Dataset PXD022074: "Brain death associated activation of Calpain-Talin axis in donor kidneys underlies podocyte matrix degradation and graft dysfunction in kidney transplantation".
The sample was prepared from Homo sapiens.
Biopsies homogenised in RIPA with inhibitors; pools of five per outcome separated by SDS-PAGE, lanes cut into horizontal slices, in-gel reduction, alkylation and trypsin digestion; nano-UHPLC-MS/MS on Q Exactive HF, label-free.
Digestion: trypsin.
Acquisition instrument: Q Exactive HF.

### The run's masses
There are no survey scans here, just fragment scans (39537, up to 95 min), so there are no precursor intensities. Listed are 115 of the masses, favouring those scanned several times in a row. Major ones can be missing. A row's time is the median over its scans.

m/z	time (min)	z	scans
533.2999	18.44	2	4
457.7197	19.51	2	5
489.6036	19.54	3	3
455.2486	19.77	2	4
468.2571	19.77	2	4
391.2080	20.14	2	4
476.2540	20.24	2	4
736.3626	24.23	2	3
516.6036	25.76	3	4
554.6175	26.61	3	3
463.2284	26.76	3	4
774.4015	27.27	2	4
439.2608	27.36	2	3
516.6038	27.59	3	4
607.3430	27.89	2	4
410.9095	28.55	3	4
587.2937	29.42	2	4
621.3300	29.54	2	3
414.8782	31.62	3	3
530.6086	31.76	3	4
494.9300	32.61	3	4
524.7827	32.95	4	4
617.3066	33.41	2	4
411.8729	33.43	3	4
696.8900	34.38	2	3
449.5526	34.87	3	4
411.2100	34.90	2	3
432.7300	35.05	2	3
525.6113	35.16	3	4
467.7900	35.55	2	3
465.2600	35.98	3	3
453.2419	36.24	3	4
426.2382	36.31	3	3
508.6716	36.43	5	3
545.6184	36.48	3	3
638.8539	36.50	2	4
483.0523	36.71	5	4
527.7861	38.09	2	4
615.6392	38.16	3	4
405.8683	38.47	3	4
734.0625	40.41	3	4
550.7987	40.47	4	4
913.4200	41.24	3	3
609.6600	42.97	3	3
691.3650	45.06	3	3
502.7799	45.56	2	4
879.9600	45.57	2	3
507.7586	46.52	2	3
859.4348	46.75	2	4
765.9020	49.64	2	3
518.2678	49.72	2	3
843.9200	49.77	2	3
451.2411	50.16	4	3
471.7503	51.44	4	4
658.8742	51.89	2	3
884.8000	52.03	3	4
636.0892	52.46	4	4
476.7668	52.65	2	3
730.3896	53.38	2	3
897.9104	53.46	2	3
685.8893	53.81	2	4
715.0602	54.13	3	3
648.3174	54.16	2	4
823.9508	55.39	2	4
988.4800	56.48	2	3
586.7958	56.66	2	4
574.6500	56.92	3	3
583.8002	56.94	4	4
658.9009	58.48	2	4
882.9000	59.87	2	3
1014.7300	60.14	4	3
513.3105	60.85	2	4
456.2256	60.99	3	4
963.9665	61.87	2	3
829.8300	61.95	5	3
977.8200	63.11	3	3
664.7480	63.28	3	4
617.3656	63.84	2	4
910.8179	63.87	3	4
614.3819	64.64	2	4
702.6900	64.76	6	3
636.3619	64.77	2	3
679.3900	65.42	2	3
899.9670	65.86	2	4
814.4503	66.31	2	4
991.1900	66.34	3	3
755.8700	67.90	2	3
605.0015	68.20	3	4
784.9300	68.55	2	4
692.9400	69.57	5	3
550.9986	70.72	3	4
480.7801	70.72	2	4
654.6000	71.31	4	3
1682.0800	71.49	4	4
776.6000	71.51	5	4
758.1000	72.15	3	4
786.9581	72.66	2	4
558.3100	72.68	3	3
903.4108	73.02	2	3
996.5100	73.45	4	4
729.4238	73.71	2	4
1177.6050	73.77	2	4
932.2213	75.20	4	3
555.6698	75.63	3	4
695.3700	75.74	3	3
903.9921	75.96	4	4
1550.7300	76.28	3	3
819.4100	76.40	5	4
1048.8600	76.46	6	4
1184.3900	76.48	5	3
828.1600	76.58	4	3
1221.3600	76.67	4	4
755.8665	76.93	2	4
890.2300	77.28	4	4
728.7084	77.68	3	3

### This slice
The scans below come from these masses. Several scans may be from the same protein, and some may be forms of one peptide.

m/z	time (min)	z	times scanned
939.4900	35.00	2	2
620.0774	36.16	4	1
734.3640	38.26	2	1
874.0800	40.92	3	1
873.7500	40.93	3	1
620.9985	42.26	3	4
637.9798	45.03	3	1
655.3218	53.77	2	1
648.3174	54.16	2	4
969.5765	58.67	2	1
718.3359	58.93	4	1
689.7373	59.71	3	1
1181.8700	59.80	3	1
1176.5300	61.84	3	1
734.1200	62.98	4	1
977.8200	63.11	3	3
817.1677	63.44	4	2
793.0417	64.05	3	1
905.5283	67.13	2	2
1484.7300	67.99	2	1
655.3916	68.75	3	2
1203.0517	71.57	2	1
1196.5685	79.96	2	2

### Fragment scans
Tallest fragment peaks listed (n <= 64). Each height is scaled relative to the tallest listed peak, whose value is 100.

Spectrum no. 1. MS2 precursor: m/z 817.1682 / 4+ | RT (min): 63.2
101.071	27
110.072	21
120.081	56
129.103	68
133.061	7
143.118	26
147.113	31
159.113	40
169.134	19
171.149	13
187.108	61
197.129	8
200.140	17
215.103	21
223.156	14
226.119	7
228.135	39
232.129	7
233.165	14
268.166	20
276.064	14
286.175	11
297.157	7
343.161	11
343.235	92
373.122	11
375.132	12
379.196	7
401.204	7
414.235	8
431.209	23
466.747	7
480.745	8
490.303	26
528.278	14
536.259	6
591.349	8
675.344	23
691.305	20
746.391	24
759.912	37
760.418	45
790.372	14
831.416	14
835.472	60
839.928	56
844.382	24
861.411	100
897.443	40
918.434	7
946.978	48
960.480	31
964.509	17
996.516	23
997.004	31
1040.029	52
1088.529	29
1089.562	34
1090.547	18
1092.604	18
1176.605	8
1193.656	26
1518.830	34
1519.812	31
Ranked matches:
1) GLKDNFADVQVSVVDC[+57.0215]PDLTKEPFTFPVK [confident, 99%]
Source protein: Ester hydrolase C11orf54 (C11orf54, Q9H0W9)
Ion assignments:
101.071 Imm-Q
120.081 Imm-F
129.103 y1-H2O
143.118 a2
147.113 y1
159.113 int VS-CO
169.134 int PV-CO
187.108 int VS
197.129 int PV
200.140 int VQ-CO
215.103 int DV
228.135 int VQ
268.166 int VSV-H2O
276.064 int DC[+57.0215]
286.175 int VSV
343.161 int DVQ
343.235 y3
375.132 int VDC[+57.0215]
401.204 int SVVD
414.235 b4
431.209 b8^2+
480.745 b9^2+
490.303 y4
528.278 b5
536.259 b10-NH3^2+
591.349 y5
675.344 b6
746.391 b7
759.912 y13^2+
760.418 y13^2+ iso1
831.416 y14-NH3^2+
835.472 y7
839.928 y14^2+
844.382 b8-NH3
861.411 b8
897.443 y15^2+
946.978 y16^2+
960.480 b9
964.509 y8
996.516 y17^2+
1040.029 y18^2+
1088.529 b10
1089.562 y19^2+
1092.604 y9
1193.656 y10
1518.830 y13

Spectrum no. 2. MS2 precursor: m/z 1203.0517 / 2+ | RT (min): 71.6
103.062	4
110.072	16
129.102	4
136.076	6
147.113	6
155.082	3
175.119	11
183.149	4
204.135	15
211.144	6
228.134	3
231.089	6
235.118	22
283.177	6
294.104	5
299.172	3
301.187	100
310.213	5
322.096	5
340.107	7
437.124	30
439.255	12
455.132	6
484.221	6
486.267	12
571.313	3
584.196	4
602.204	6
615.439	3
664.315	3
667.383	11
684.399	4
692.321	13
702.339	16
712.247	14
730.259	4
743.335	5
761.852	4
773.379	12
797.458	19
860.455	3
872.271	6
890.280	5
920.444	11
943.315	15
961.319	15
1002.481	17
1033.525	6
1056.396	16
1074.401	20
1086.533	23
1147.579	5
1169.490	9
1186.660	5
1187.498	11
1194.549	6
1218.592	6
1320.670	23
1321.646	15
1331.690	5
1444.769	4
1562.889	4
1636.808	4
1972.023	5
Ranked matches:
1) [+42.0106]-C[+57.0215]HDFQC[+57.0215]ALLANLFASEGQPGK [fairly confident, 85%]
Source protein: Ester hydrolase C11orf54 (C11orf54, Q9H0W9)
Ion assignments:
110.072 Imm-H
129.102 y1-H2O
147.113 y1
155.082 int PG
204.135 y2
228.134 int NL
283.177 y3-H2O
299.172 int LAN
301.187 y3
322.096 b2-H2O
340.107 b2
437.124 b3-H2O
455.132 b3
486.267 y5
584.196 b4-H2O
602.204 b4
702.339 y7
712.247 b5-H2O
730.259 b5
743.335 b12^2+
773.379 y8
872.271 b6-H2O
890.280 b6
920.444 y9
943.315 b7-H2O
961.319 b7
1033.525 y10
1056.396 b8-H2O
1074.401 b8
1147.579 y11
1169.490 b9-H2O
1187.498 b9
1194.549 precursor-NH3^2+
1218.592 y12
1331.690 y13
1444.769 y14

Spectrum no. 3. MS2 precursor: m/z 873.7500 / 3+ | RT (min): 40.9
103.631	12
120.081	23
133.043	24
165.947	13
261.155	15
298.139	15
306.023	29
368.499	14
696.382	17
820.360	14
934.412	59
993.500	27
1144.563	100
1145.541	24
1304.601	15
Ranked matches:
1) VKSHIMPAEFSSC[+57.0215]PLNSDEEVNK selected as M+1 [fairly confident, 90%]
Source protein: Ester hydrolase C11orf54 (C11orf54, Q9H0W9)
Ion assignments:
120.081 Imm-F
133.043 Imm-C(cam)
261.155 y2
298.139 int PAE
696.382 b6
820.360 y7
934.412 y8
993.500 b9
1144.563 y10
1304.601 y11

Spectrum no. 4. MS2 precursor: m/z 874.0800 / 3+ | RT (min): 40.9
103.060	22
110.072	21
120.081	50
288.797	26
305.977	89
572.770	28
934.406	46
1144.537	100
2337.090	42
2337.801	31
Ranked matches:
1) VKSHIMPAEFSSC[+57.0215]PLNSDEEVNK selected as M+2 [tentative, 60%]
Source protein: Ester hydrolase C11orf54 (C11orf54, Q9H0W9), if the peptide is right
Ion assignments:
110.072 Imm-H
120.081 Imm-F
572.770 y10^2+
934.406 y8
1144.537 y10

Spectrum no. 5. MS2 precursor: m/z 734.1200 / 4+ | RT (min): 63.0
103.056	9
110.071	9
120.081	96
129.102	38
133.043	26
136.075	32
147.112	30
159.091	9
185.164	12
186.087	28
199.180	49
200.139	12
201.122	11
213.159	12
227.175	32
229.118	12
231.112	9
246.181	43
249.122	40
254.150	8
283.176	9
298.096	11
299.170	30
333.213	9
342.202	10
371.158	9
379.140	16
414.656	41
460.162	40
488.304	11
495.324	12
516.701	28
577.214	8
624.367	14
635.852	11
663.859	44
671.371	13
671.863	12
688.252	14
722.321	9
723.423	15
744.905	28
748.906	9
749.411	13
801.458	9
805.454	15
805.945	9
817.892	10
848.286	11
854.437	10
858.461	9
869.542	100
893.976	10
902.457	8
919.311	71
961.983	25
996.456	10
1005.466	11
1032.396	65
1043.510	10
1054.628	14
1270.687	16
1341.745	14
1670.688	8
Ranked matches:
1) C[+57.0215]HDFQC[+57.0215]ALLANLFASEGQPGKVIEVK selected as M+2 [confident, 98%]
Source protein: Ester hydrolase C11orf54 (C11orf54, Q9H0W9)
Ion assignments:
110.071 Imm-H
120.081 Imm-F
129.102 y1-H2O
133.043 a1
147.112 y1
185.164 int VI-CO
186.087 int AN
199.180 int LL-CO
201.122 int EV-CO
213.159 int VI
227.175 int LL
229.118 int EV
246.181 y2
283.176 int PGK
298.096 b2
299.170 int LAN
333.213 y9^3+
342.202 int VIE
460.162 b7^2+
488.304 y4
495.324 int PGKVI
516.701 b8^2+
624.367 int PGKVIE
635.852 y12^2+
671.371 y13^2+
688.252 b5
722.321 b12^2+
744.905 y14^2+
801.458 y15^2+
848.286 b6
858.461 y16^2+
869.542 y8
893.976 y17^2+
919.311 b7
1032.396 b8
1054.628 y10
1270.687 y12
1341.745 y13

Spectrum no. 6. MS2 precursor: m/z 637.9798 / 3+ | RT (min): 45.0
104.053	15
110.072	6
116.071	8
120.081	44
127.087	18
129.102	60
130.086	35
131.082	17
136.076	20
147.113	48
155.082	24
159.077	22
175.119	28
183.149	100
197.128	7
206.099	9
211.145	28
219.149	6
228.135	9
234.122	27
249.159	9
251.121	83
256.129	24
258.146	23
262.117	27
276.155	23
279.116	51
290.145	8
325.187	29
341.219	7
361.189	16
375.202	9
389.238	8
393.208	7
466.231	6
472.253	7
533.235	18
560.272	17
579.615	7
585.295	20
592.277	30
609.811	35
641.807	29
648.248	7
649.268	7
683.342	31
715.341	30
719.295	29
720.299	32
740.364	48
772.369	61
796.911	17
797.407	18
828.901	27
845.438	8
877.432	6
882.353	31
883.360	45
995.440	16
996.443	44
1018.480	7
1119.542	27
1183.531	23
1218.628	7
Ranked matches:
1) TGPLNFVTC[+57.0215]M[+15.9949]RETLEK [confident, 99%]
Source protein: Ester hydrolase C11orf54 (C11orf54, Q9H0W9)
Ion assignments:
104.053 Imm-M
120.081 Imm-F
129.102 y1-H2O
130.086 y1-NH3
131.082 a2
147.113 y1
159.077 b2
228.135 a3
256.129 b3
258.146 y2-H2O
276.155 y2
325.187 int PLN
361.189 int NFV
375.202 int LNF
389.238 y3
466.231 b5-NH3
472.253 int PLNF
533.235 y8-NH3^2+
560.272 y9-CH4SO^2+
585.295 y14^3+
592.277 y9^2+
609.811 y10-CH4SO^2+
641.807 y10^2+
683.342 y11-CH4SO^2+
715.341 y11^2+
740.364 y12-CH4SO^2+
772.369 y12^2+
796.911 y13-CH4SO^2+
797.407 y13-CH4SO^2+ iso1
828.901 y13^2+
845.438 y14-CH4SO^2+
877.432 y14^2+
1119.542 y9-CH4SO
1183.531 y9

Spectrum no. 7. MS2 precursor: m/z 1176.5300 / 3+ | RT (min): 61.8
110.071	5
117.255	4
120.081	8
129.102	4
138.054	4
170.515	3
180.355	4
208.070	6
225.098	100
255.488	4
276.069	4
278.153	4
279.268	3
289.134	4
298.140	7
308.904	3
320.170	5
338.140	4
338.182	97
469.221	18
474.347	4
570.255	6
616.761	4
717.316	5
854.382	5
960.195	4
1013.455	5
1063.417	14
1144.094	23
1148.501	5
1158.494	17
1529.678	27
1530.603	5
Ranked matches:
1) SHIMPAEFSSC[+57.0215]PLNSDEEVN[+0.9840]KWLHFYEMK selected as M+1 [tentative, 45%]
2) SHIMPAEFSSC[+57.0215]PLN[+0.9840]SDEEVNKWLHFYEMK selected as M+1 [tentative, 45%]
Source protein: Ester hydrolase C11orf54 (C11orf54, Q9H0W9)
Ion assignments, taking the likeliest candidate:
110.071 Imm-H
120.081 Imm-F
129.102 y1-H2O
225.098 b2
278.153 y2
298.140 int PAE
320.170 b3-H2O
338.182 b3
469.221 b4
570.255 y4
717.316 y5
854.382 y6
1529.678 y25^2+

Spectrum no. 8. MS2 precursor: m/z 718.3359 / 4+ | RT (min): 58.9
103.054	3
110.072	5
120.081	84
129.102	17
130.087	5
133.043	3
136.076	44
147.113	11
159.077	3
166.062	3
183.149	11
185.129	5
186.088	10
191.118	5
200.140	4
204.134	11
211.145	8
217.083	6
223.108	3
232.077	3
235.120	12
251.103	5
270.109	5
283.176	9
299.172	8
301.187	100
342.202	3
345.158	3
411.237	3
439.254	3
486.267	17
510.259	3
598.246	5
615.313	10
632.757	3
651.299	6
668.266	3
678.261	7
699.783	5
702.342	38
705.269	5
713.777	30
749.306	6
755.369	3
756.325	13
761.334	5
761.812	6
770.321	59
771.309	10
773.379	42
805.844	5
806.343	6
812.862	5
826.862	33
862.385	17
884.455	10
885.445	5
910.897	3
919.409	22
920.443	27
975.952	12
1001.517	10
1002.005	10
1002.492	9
Against scan 2, the neutral mass is about 465.23 Da heavier. Shared peaks include scan 2's y1, y2, y3, y5, y7, y8 and y9. Shifted by that mass, divided by the ion's charge: that scan's b12^2+ to 975.952 (b16^2+ here).
Ranked matches:
1) YSEKC[+57.0215]HDFQC[+57.0215]ALLANLFASEGQPGK [confident, 99%]
Source protein: Ester hydrolase C11orf54 (C11orf54, Q9H0W9)
Ion assignments:
110.072 Imm-H
120.081 Imm-F
129.102 y1-H2O
130.087 y1-NH3
133.043 Imm-C(cam)
136.076 Imm-Y
147.113 y1
159.077 int AS
185.129 int AL
186.088 int AN
204.134 y2
217.083 int SE
223.108 a2
232.077 int C[+57.0215]A
251.103 b2
283.176 y3-H2O
299.172 int LAN
301.187 y3
345.158 int C[+57.0215]AL
411.237 y4-H2O
486.267 y5
598.246 b9^2+
615.313 y6
668.266 b5
678.261 b10^2+
702.342 y7
705.269 b11-NH3^2+
713.777 b11^2+
755.369 y8-H2O
761.812 b12-NH3^2+
770.321 b12^2+
773.379 y8
826.862 b13^2+
862.385 b14^2+
910.897 b15-NH3^2+
919.409 b15^2+
920.443 y9
975.952 b16^2+

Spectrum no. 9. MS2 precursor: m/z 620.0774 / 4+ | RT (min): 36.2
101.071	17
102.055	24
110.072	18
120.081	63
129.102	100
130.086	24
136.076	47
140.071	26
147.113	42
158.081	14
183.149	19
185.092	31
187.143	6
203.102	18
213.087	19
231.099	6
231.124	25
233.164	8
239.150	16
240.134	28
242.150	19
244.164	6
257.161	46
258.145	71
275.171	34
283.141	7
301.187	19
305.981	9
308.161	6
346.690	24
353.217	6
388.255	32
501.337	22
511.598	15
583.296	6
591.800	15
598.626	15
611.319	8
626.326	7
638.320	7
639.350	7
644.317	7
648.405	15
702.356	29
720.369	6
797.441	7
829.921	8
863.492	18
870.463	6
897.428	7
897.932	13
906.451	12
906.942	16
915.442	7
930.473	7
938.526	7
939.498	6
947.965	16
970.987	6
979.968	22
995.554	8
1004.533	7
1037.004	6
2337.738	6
Ranked matches:
1) ETLEKHYGNKPIGM[+15.9949]GGTFIIQK [fairly confident, 90%]
Source protein: Ester hydrolase C11orf54 (C11orf54, Q9H0W9)
Ion assignments:
101.071 Imm-Q
102.055 a1
110.072 Imm-H
120.081 Imm-F
129.102 y1-H2O
130.086 y1-NH3
136.076 Imm-Y
147.113 y1
203.102 a2
213.087 b2-H2O
231.099 b2
242.150 int IQ
257.161 y2-H2O
258.145 y2-NH3
275.171 y2
388.255 y3
501.337 y4
591.800 b10-H2O^2+
626.326 y17^3+
639.350 y12^2+
648.405 y5
720.369 b6-H2O
863.492 y8
870.463 y16^2+
906.451 b17-H2O^2+
906.942 b17-NH3^2+
915.442 b17^2+
930.473 y17-NH3^2+
979.968 b18-H2O^2+
1037.004 b19-NH3^2+

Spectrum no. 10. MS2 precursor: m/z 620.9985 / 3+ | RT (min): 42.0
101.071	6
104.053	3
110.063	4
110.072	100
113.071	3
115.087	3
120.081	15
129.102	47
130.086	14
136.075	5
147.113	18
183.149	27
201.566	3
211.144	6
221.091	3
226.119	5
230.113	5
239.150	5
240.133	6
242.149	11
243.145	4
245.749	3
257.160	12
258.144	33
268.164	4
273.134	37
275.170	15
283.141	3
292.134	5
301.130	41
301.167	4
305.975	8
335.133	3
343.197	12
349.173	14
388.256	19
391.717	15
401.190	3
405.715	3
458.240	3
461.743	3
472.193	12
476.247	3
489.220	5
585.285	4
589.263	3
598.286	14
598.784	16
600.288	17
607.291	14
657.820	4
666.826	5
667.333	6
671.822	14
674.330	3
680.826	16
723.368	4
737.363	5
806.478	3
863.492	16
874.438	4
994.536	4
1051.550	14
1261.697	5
Compared with scan 9, this peptide measures about 616.31 Da lighter. The peaks in common include that scan's y1, y2, y3 and y8. Moved by the same mass, divided by the ion's charge: that scan's b17^2+ to 607.291 (b12^2+ here).
Ranked matches:
1) HYGNKPIGMGGTFIIQK [confident, 99%]
Source protein: Ester hydrolase C11orf54 (C11orf54, Q9H0W9)
Ion assignments:
101.071 Imm-Q
104.053 Imm-M
110.072 Imm-H
120.081 Imm-F
129.102 y1-H2O
130.086 y1-NH3
136.075 Imm-Y
147.113 y1
183.149 int PI-CO
211.144 int PI
221.091 int YG
242.149 int IQ
243.145 int NK
257.160 y2-H2O
258.144 y2-NH3
268.164 int PIG
273.134 a2
275.170 y2
292.134 b5-NH3^2+
301.130 b2
335.133 int YGN
349.173 b6^2+
388.256 y3
405.715 b7^2+
472.193 b4
598.286 b12-H2O^2+
598.784 b12-NH3^2+
600.288 b5
607.291 b12^2+
671.822 b13-H2O^2+
680.826 b13^2+
737.363 b14^2+
806.478 y7
863.492 y8
994.536 y9
1051.550 y10
1261.697 y12

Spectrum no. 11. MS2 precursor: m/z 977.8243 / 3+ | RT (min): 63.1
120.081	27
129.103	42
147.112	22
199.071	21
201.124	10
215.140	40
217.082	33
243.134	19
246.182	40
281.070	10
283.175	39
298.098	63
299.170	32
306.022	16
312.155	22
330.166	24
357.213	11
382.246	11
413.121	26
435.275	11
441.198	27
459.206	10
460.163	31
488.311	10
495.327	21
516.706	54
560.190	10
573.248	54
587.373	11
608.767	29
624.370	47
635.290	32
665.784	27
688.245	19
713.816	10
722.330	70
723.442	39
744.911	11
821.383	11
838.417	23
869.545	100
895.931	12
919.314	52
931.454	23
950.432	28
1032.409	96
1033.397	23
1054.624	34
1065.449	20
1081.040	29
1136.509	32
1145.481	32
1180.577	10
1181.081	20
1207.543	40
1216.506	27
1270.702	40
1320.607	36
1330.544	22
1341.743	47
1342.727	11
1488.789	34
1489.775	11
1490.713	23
Ranked matches:
1) C[+57.0215]HDFQC[+57.0215]ALLANLFASEGQPGKVIEVK [confident, 99%]
Source protein: Ester hydrolase C11orf54 (C11orf54, Q9H0W9)
Ion assignments:
120.081 Imm-F
129.103 y1-H2O
147.112 y1
199.071 int SE-H2O
215.140 int IE-CO
217.082 int SE
243.134 int IE
246.182 y2
283.175 int PGK
298.098 b2
299.170 int LAN
357.213 y3-H2O
382.246 int PGKV
413.121 b3
435.275 y8^2+
460.163 b7^2+
488.311 y4
495.327 int PGKVI
516.706 b8^2+
560.190 b4
573.248 b9^2+
587.373 y5
608.767 b10^2+
624.370 int PGKVIE
665.784 b11^2+
688.245 b5
713.816 b12-NH3^2+
722.330 b12^2+
744.911 y14^2+
869.545 y8
919.314 b7
1032.409 b8
1054.624 y10
1145.481 b9
1216.506 b10
1270.702 y12
1330.544 b11
1341.743 y13
1488.789 y14

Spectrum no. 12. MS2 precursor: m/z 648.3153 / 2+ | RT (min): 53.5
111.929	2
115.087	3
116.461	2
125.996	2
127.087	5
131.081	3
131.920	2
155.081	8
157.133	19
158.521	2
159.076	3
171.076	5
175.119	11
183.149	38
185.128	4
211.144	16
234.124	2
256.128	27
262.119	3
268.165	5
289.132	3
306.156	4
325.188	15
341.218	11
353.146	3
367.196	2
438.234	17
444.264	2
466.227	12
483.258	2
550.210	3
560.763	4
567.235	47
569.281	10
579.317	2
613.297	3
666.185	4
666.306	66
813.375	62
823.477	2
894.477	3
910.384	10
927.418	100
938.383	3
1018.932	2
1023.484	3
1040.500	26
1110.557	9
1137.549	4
Relative to scan 6, the neutral mass is about 616.30 Da lighter. Shared peaks include scan 6's b2 and b3. Shifted by that mass, divided by the ion's charge: scan 6's y9 to 567.235 (y4 here), y14^2+ to 569.281 (y9^2+ here).
Ranked matches:
1) TGPLNFVTC[+57.0215]MR [confident, 99%]
Source protein: Ester hydrolase C11orf54 (C11orf54, Q9H0W9)
Ion assignments:
127.087 int GP-CO
131.081 a2
155.081 int GP
159.076 b2
175.119 y1
183.149 int PL-CO
211.144 int PL
234.124 int NF-CO
256.128 b3
262.119 int NF
268.165 int GPL
289.132 y2-NH3
306.156 y2
325.188 int PLN
466.227 b5-NH3
483.258 b5
550.210 y4-NH3
560.763 y9-NH3^2+
567.235 y4
569.281 y9^2+
613.297 b6-NH3
666.306 y5
813.375 y6
910.384 y7-NH3
927.418 y7
1023.484 y8-NH3
1040.500 y8
1137.549 y9

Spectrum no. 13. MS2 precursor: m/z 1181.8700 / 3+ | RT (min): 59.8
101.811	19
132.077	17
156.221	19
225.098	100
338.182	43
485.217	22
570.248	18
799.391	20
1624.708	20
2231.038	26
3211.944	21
Ranked matches:
1) SHIM[+15.9949]PAEFSSC[+57.0215]PLNSDEEVNKWLHFYEMK selected as M+2 [tentative, 45%]
2) SHIM[+15.9949]PAEFSSC[+57.0215]PLNSDEEVN[+0.9840]KWLHFYEMK selected as M+1 [doubtful, 5%]
3) SHIM[+15.9949]PAEFSSC[+57.0215]PLN[+0.9840]SDEEVNKWLHFYEMK selected as M+1 [doubtful, 5%]
Source protein: Ester hydrolase C11orf54 (C11orf54, Q9H0W9), if the peptide is right
Ion assignments, taking the likeliest candidate:
225.098 b2
338.182 b3
485.217 b4
570.248 y4

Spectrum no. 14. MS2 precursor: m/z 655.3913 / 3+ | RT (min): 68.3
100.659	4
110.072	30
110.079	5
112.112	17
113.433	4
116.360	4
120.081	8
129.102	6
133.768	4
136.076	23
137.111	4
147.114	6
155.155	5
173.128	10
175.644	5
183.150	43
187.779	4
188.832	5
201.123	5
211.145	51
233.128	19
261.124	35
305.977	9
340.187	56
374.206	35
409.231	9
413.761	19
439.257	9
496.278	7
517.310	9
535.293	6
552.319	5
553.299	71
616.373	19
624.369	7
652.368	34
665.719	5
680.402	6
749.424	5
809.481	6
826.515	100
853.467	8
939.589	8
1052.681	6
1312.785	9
Ranked matches:
1) [+26.0157]-IAEVGGVPYLLPLVNQKK [fairly confident, 90%]
Source protein: Ester hydrolase C11orf54 (C11orf54, Q9H0W9)
Ion assignments:
112.112 a1
129.102 y1-H2O
136.076 Imm-Y
147.114 y1
183.150 a2
211.145 b2
233.128 int PY-CO
261.124 int PY
340.187 b3
374.206 int PYL
413.761 y7^2+
439.257 b4
496.278 b5
517.310 y4
535.293 b6-H2O
553.299 b6
616.373 y5
624.369 a7
652.368 b7
749.424 b8
809.481 y7-NH3
826.515 y7
939.589 y8
1052.681 y9
1312.785 y11

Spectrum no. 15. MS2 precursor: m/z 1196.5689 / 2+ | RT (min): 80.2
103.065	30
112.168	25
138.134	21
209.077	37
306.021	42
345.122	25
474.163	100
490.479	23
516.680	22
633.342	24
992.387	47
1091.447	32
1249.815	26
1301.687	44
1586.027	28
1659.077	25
Ranked matches:
1) [+42.0106]-AC[+57.0215]AEFSFHVPSLEELAGVMQK [fairly confident, 90%]
Source protein: Ester hydrolase C11orf54 (C11orf54, Q9H0W9)
Ion assignments:
345.122 b3
474.163 b4
633.342 y6
992.387 b8
1091.447 b9
1301.687 y12

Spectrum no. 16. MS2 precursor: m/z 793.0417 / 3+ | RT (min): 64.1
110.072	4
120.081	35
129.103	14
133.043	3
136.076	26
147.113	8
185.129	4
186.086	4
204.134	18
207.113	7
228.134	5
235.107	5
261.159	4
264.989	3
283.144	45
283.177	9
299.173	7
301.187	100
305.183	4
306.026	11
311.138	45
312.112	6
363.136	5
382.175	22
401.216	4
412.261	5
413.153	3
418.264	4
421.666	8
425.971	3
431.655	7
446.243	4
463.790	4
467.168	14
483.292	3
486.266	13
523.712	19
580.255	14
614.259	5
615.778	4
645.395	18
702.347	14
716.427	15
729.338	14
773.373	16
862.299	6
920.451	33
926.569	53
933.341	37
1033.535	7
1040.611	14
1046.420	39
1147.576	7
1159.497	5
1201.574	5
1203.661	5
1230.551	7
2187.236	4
Relative to scan 2, this peptide measures about 27.99 Da lighter. Recurring here: scan 2's y2, y3, y5, y7, y8, y9, y10 and y11. Shifted by that mass: scan 2's b2 to 312.112, b6 to 862.299, b7 to 933.341, b8 to 1046.420, b9 to 1159.497.
Ranked matches:
1) C[+71.0371]HDFQC[+57.0215]ALLANLFASEGQPGK [leaning, 75%]
Source protein: Ester hydrolase C11orf54 (C11orf54, Q9H0W9), if the peptide is right
Ion assignments:
110.072 Imm-H
120.081 Imm-F
129.103 y1-H2O
133.043 Imm-C(cam)
147.113 y1
185.129 int AL
186.086 int AN
204.134 y2
228.134 int NL
261.159 int LF
283.177 y3-H2O
299.173 int LAN
301.187 y3
312.112 b2
431.655 b6^2+
446.243 int ANLF
467.168 b7^2+
486.266 y5
523.712 b8^2+
580.255 b9^2+
615.778 b10^2+
702.347 y7
729.338 b12^2+
773.373 y8
862.299 b6
920.451 y9
933.341 b7
1033.535 y10
1046.420 b8
1147.576 y11
1159.497 b9
1201.574 y12-NH3
1230.551 b10

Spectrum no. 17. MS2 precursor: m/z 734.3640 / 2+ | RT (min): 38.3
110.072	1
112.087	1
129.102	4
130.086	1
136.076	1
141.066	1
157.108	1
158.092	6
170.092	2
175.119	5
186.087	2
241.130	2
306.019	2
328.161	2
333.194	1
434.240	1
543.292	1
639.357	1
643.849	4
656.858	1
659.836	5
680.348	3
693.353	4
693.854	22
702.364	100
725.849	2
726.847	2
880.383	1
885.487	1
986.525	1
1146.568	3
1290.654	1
Ranked matches:
1) RTGPLNFVTC[+57.0215]M[+15.9949]R [fairly confident, 90%]
Source protein: Ester hydrolase C11orf54 (C11orf54, Q9H0W9)
Ion assignments:
112.087 Imm-R-NH3
157.108 y1-H2O
158.092 y1-NH3
175.119 y1
241.130 b2-NH3
434.240 b8-H2O^2+
639.357 b6
702.364 precursor-CH4SO^2+
725.849 precursor-NH3^2+
885.487 b8
986.525 b9
1146.568 b10

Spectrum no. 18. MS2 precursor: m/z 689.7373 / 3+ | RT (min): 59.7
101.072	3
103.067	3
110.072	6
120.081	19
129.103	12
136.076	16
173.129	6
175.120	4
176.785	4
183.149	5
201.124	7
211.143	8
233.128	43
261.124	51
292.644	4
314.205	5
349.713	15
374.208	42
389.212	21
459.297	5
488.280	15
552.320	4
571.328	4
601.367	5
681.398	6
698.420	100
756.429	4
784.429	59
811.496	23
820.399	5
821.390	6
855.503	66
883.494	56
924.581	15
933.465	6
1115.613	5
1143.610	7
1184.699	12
Ranked matches:
1) TRIAEVGGVPYLLPLVNQK [confident, 99%]
Source protein: Ester hydrolase C11orf54 (C11orf54, Q9H0W9)
Ion assignments:
101.072 Imm-Q
129.103 y1-H2O
136.076 Imm-Y
183.149 int LP-CO
211.143 int LP
233.128 int PY-CO
261.124 int PY
349.713 y6^2+
374.208 int PYL
389.212 y3
488.280 y4
601.367 y5
681.398 y6-NH3
698.420 y6
756.429 a8
784.429 b8
811.496 y7
855.503 a9
883.494 b9
924.581 y8
1115.613 a11
1143.610 b11
1184.699 y10

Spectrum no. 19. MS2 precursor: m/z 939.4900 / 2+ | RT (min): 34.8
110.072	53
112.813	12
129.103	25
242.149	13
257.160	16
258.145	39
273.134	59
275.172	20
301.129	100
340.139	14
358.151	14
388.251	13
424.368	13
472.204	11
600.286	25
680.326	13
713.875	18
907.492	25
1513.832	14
Ranked matches:
1) HYGNKPIGM[+15.9949]GGTFIIQK selected as M+1 [fairly confident, 85%]
Source protein: Ester hydrolase C11orf54 (C11orf54, Q9H0W9)
Ion assignments:
110.072 Imm-H
129.103 y1-H2O
242.149 int IQ
257.160 y2-H2O
258.145 y2-NH3
273.134 a2
275.172 y2
301.129 b2
340.139 b3-H2O
358.151 b3
388.251 y3
600.286 b5

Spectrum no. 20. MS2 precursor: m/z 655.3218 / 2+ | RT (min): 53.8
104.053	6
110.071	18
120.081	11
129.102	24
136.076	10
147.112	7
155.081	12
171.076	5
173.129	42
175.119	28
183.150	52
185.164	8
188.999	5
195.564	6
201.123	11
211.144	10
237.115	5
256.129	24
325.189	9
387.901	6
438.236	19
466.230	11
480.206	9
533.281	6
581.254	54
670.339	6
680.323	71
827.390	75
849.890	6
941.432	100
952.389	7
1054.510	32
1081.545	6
Against scan 12, this peptide measures about 14.01 Da heavier. Shared peaks include that scan's b3 and y1. Moved by the same mass: that scan's y4 to 581.254, y5 to 680.323, y6 to 827.390, y7 to 941.432, y8 to 1054.510.
Ranked matches:
1) TGPLNFVTC[+71.0371]MR [leaning, 75%]
Source protein: Ester hydrolase C11orf54 (C11orf54, Q9H0W9), if the peptide is right
Ion assignments:
104.053 Imm-M
120.081 Imm-F
155.081 int GP
173.129 int VT-CO
175.119 y1
183.150 int PL-CO
201.123 int VT
211.144 int PL
256.129 b3
325.189 int PLN
466.230 b5-NH3
480.206 y3
581.254 y4
680.323 y5
827.390 y6
941.432 y7
1054.510 y8

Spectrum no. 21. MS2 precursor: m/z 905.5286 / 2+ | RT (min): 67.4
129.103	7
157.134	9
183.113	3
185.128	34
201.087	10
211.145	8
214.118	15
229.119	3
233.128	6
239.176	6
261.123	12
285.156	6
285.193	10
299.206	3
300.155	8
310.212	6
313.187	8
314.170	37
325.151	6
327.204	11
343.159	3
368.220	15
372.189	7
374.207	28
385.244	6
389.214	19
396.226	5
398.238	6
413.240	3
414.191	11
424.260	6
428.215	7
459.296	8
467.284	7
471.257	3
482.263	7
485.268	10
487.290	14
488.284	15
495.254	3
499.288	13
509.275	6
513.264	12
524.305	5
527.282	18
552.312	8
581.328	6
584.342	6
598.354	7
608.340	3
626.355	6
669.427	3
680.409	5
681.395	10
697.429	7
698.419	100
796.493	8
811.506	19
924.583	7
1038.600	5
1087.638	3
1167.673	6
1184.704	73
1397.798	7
Against scan 18, this peptide measures about 257.15 Da lighter. The peaks in common include scan 18's y3, y4, y6, y7, y8 and y10. Moved by the same mass: scan 18's b8 to 527.282 (b6 here), b9 to 626.355 (b7 here).
Ranked matches:
1) IAEVGGVPYLLPLVNQK [confident, 99%]
Source protein: Ester hydrolase C11orf54 (C11orf54, Q9H0W9)
Ion assignments:
129.103 y1-H2O
157.134 a2
185.128 b2
201.087 int AE
211.145 int LP
214.118 int VN
229.119 int EV
233.128 int PY-CO
261.123 int PY
300.155 int AEV
310.212 int PLV
313.187 int VGGV
314.170 b3
327.204 int LVN
343.159 int EVGG
372.189 y3-NH3
374.207 int PYL
385.244 a4
389.214 y3
413.240 b4
471.257 y4-NH3
487.290 int PYLL
488.284 y4
499.288 a6
509.275 b6-H2O
527.282 b6
552.312 int PLVNQ
584.342 y5-NH3
598.354 a7
608.340 b7-H2O
626.355 b7
681.395 y6-NH3
697.429 int PYLLPL
698.419 y6
811.506 y7
924.583 y8
1087.638 y9
1167.673 y10-NH3
1184.704 y10
1397.798 y13

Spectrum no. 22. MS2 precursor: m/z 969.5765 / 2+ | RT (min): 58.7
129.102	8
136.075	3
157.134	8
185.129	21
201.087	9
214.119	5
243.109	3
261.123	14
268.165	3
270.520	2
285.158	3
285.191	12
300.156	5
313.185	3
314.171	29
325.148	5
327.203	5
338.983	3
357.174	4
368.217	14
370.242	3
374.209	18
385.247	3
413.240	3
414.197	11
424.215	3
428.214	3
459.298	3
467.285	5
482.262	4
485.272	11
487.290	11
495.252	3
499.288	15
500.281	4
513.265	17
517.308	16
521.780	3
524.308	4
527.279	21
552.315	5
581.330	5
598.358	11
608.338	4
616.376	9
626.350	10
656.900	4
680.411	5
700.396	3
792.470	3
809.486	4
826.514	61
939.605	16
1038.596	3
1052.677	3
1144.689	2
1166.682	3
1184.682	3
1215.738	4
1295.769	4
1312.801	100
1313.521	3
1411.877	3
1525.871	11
Relative to scan 14, the neutral mass is about 26.01 Da lighter. Shared peaks include that scan's y4, y5, y7, y8, y9 and y11. Shifted by that mass: that scan's b2 to 185.129, b3 to 314.171, b4 to 413.240, b6 to 527.279, b7 to 626.350.
Ranked matches:
1) IAEVGGVPYLLPLVNQKK [confident, 99%]
Source protein: Ester hydrolase C11orf54 (C11orf54, Q9H0W9)
Ion assignments:
129.102 y1-H2O
136.075 Imm-Y
157.134 a2
185.129 b2
201.087 int AE
214.119 int VN
243.109 int NQ
261.123 int PY
300.156 int AEV
313.185 int VGGV
314.171 b3
327.203 int LVN
357.174 int AEVG
374.209 int PYL
413.240 b4
487.290 int PYLL
499.288 a6
500.281 y4-NH3
517.308 y4
527.279 b6
552.315 int PLVNQ
598.358 a7
608.338 b7-H2O
616.376 y5
626.350 b7
656.900 y11^2+
680.411 int PLVNQK
809.486 y7-NH3
826.514 y7
939.605 y8
1052.677 y9
1215.738 y10
1295.769 y11-NH3
1312.801 y11
1411.877 y12

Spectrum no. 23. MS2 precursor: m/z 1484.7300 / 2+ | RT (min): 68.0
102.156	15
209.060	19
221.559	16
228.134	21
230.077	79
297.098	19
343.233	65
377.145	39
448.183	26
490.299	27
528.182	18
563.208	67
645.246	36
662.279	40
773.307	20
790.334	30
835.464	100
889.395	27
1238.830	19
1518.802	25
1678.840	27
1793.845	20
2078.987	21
Ranked matches:
1) DNFADVQVSVVDC[+57.0215]PDLTKEPFTFPVK selected as M+1 [confident, 99%]
Source protein: Ester hydrolase C11orf54 (C11orf54, Q9H0W9)
Ion assignments:
228.134 int VQ
230.077 b2
343.233 y3
377.145 b3
448.183 b4
490.299 y4
563.208 b5
645.246 b6-NH3
662.279 b6
773.307 b7-NH3
790.334 b7
835.464 y7
889.395 b8
1518.802 y13
1678.840 y14
1793.845 y15

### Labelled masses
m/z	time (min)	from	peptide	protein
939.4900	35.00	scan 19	HYGNKPIGM[+15.9949]GGTFIIQK selected as M+1	C11orf54
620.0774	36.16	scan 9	ETLEKHYGNKPIGM[+15.9949]GGTFIIQK	C11orf54
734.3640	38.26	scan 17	RTGPLNFVTC[+57.0215]M[+15.9949]R	C11orf54
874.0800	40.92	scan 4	VKSHIMPAEFSSC[+57.0215]PLNSDEEVNK selected as M+2 (uncertain)	C11orf54, if the peptide is right
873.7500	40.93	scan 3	VKSHIMPAEFSSC[+57.0215]PLNSDEEVNK selected as M+1	C11orf54
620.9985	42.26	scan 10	HYGNKPIGMGGTFIIQK	C11orf54
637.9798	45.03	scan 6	TGPLNFVTC[+57.0215]M[+15.9949]RETLEK	C11orf54
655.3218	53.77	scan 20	TGPLNFVTC[+71.0371]MR (uncertain)	C11orf54, if the peptide is right
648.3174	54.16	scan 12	TGPLNFVTC[+57.0215]MR	C11orf54
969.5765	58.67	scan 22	IAEVGGVPYLLPLVNQKK	C11orf54
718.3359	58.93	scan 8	YSEKC[+57.0215]HDFQC[+57.0215]ALLANLFASEGQPGK	C11orf54
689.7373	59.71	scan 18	TRIAEVGGVPYLLPLVNQK	C11orf54
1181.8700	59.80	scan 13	SHIM[+15.9949]PAEFSSC[+57.0215]PLNSDEEVNKWLHFYEMK selected as M+2 (only a guess)	C11orf54, if the peptide is right
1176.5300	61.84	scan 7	SHIMPAEFSSC[+57.0215]PLNSDEEVN[+0.9840]KWLHFYEMK selected as M+1 (uncertain)	C11orf54
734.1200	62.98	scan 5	C[+57.0215]HDFQC[+57.0215]ALLANLFASEGQPGKVIEVK selected as M+2	C11orf54
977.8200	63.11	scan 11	C[+57.0215]HDFQC[+57.0215]ALLANLFASEGQPGKVIEVK	C11orf54
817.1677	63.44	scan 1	GLKDNFADVQVSVVDC[+57.0215]PDLTKEPFTFPVK	C11orf54
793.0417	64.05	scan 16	C[+71.0371]HDFQC[+57.0215]ALLANLFASEGQPGK (uncertain)	C11orf54, if the peptide is right
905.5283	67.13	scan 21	IAEVGGVPYLLPLVNQK	C11orf54
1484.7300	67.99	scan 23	DNFADVQVSVVDC[+57.0215]PDLTKEPFTFPVK selected as M+1	C11orf54
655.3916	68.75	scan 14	[+26.0157]-IAEVGGVPYLLPLVNQKK	C11orf54
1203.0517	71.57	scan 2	[+42.0106]-C[+57.0215]HDFQC[+57.0215]ALLANLFASEGQPGK	C11orf54
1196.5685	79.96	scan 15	[+42.0106]-AC[+57.0215]AEFSFHVPSLEELAGVMQK	C11orf54

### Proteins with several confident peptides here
- Scans 1, 2, 3, 5, 6, 7, 8, 9, 10, 11, 12, 14, 15, 17, 18, 19, 21, 22 and 23: 16 peptides of Ester hydrolase C11orf54 (C11orf54, Q9H0W9). These scans cover residues 2-51, 57-76, 145-174, 178-211 and 214-244 of its 315 residues. Scans 4, 13, 16 and 20 may belong here too.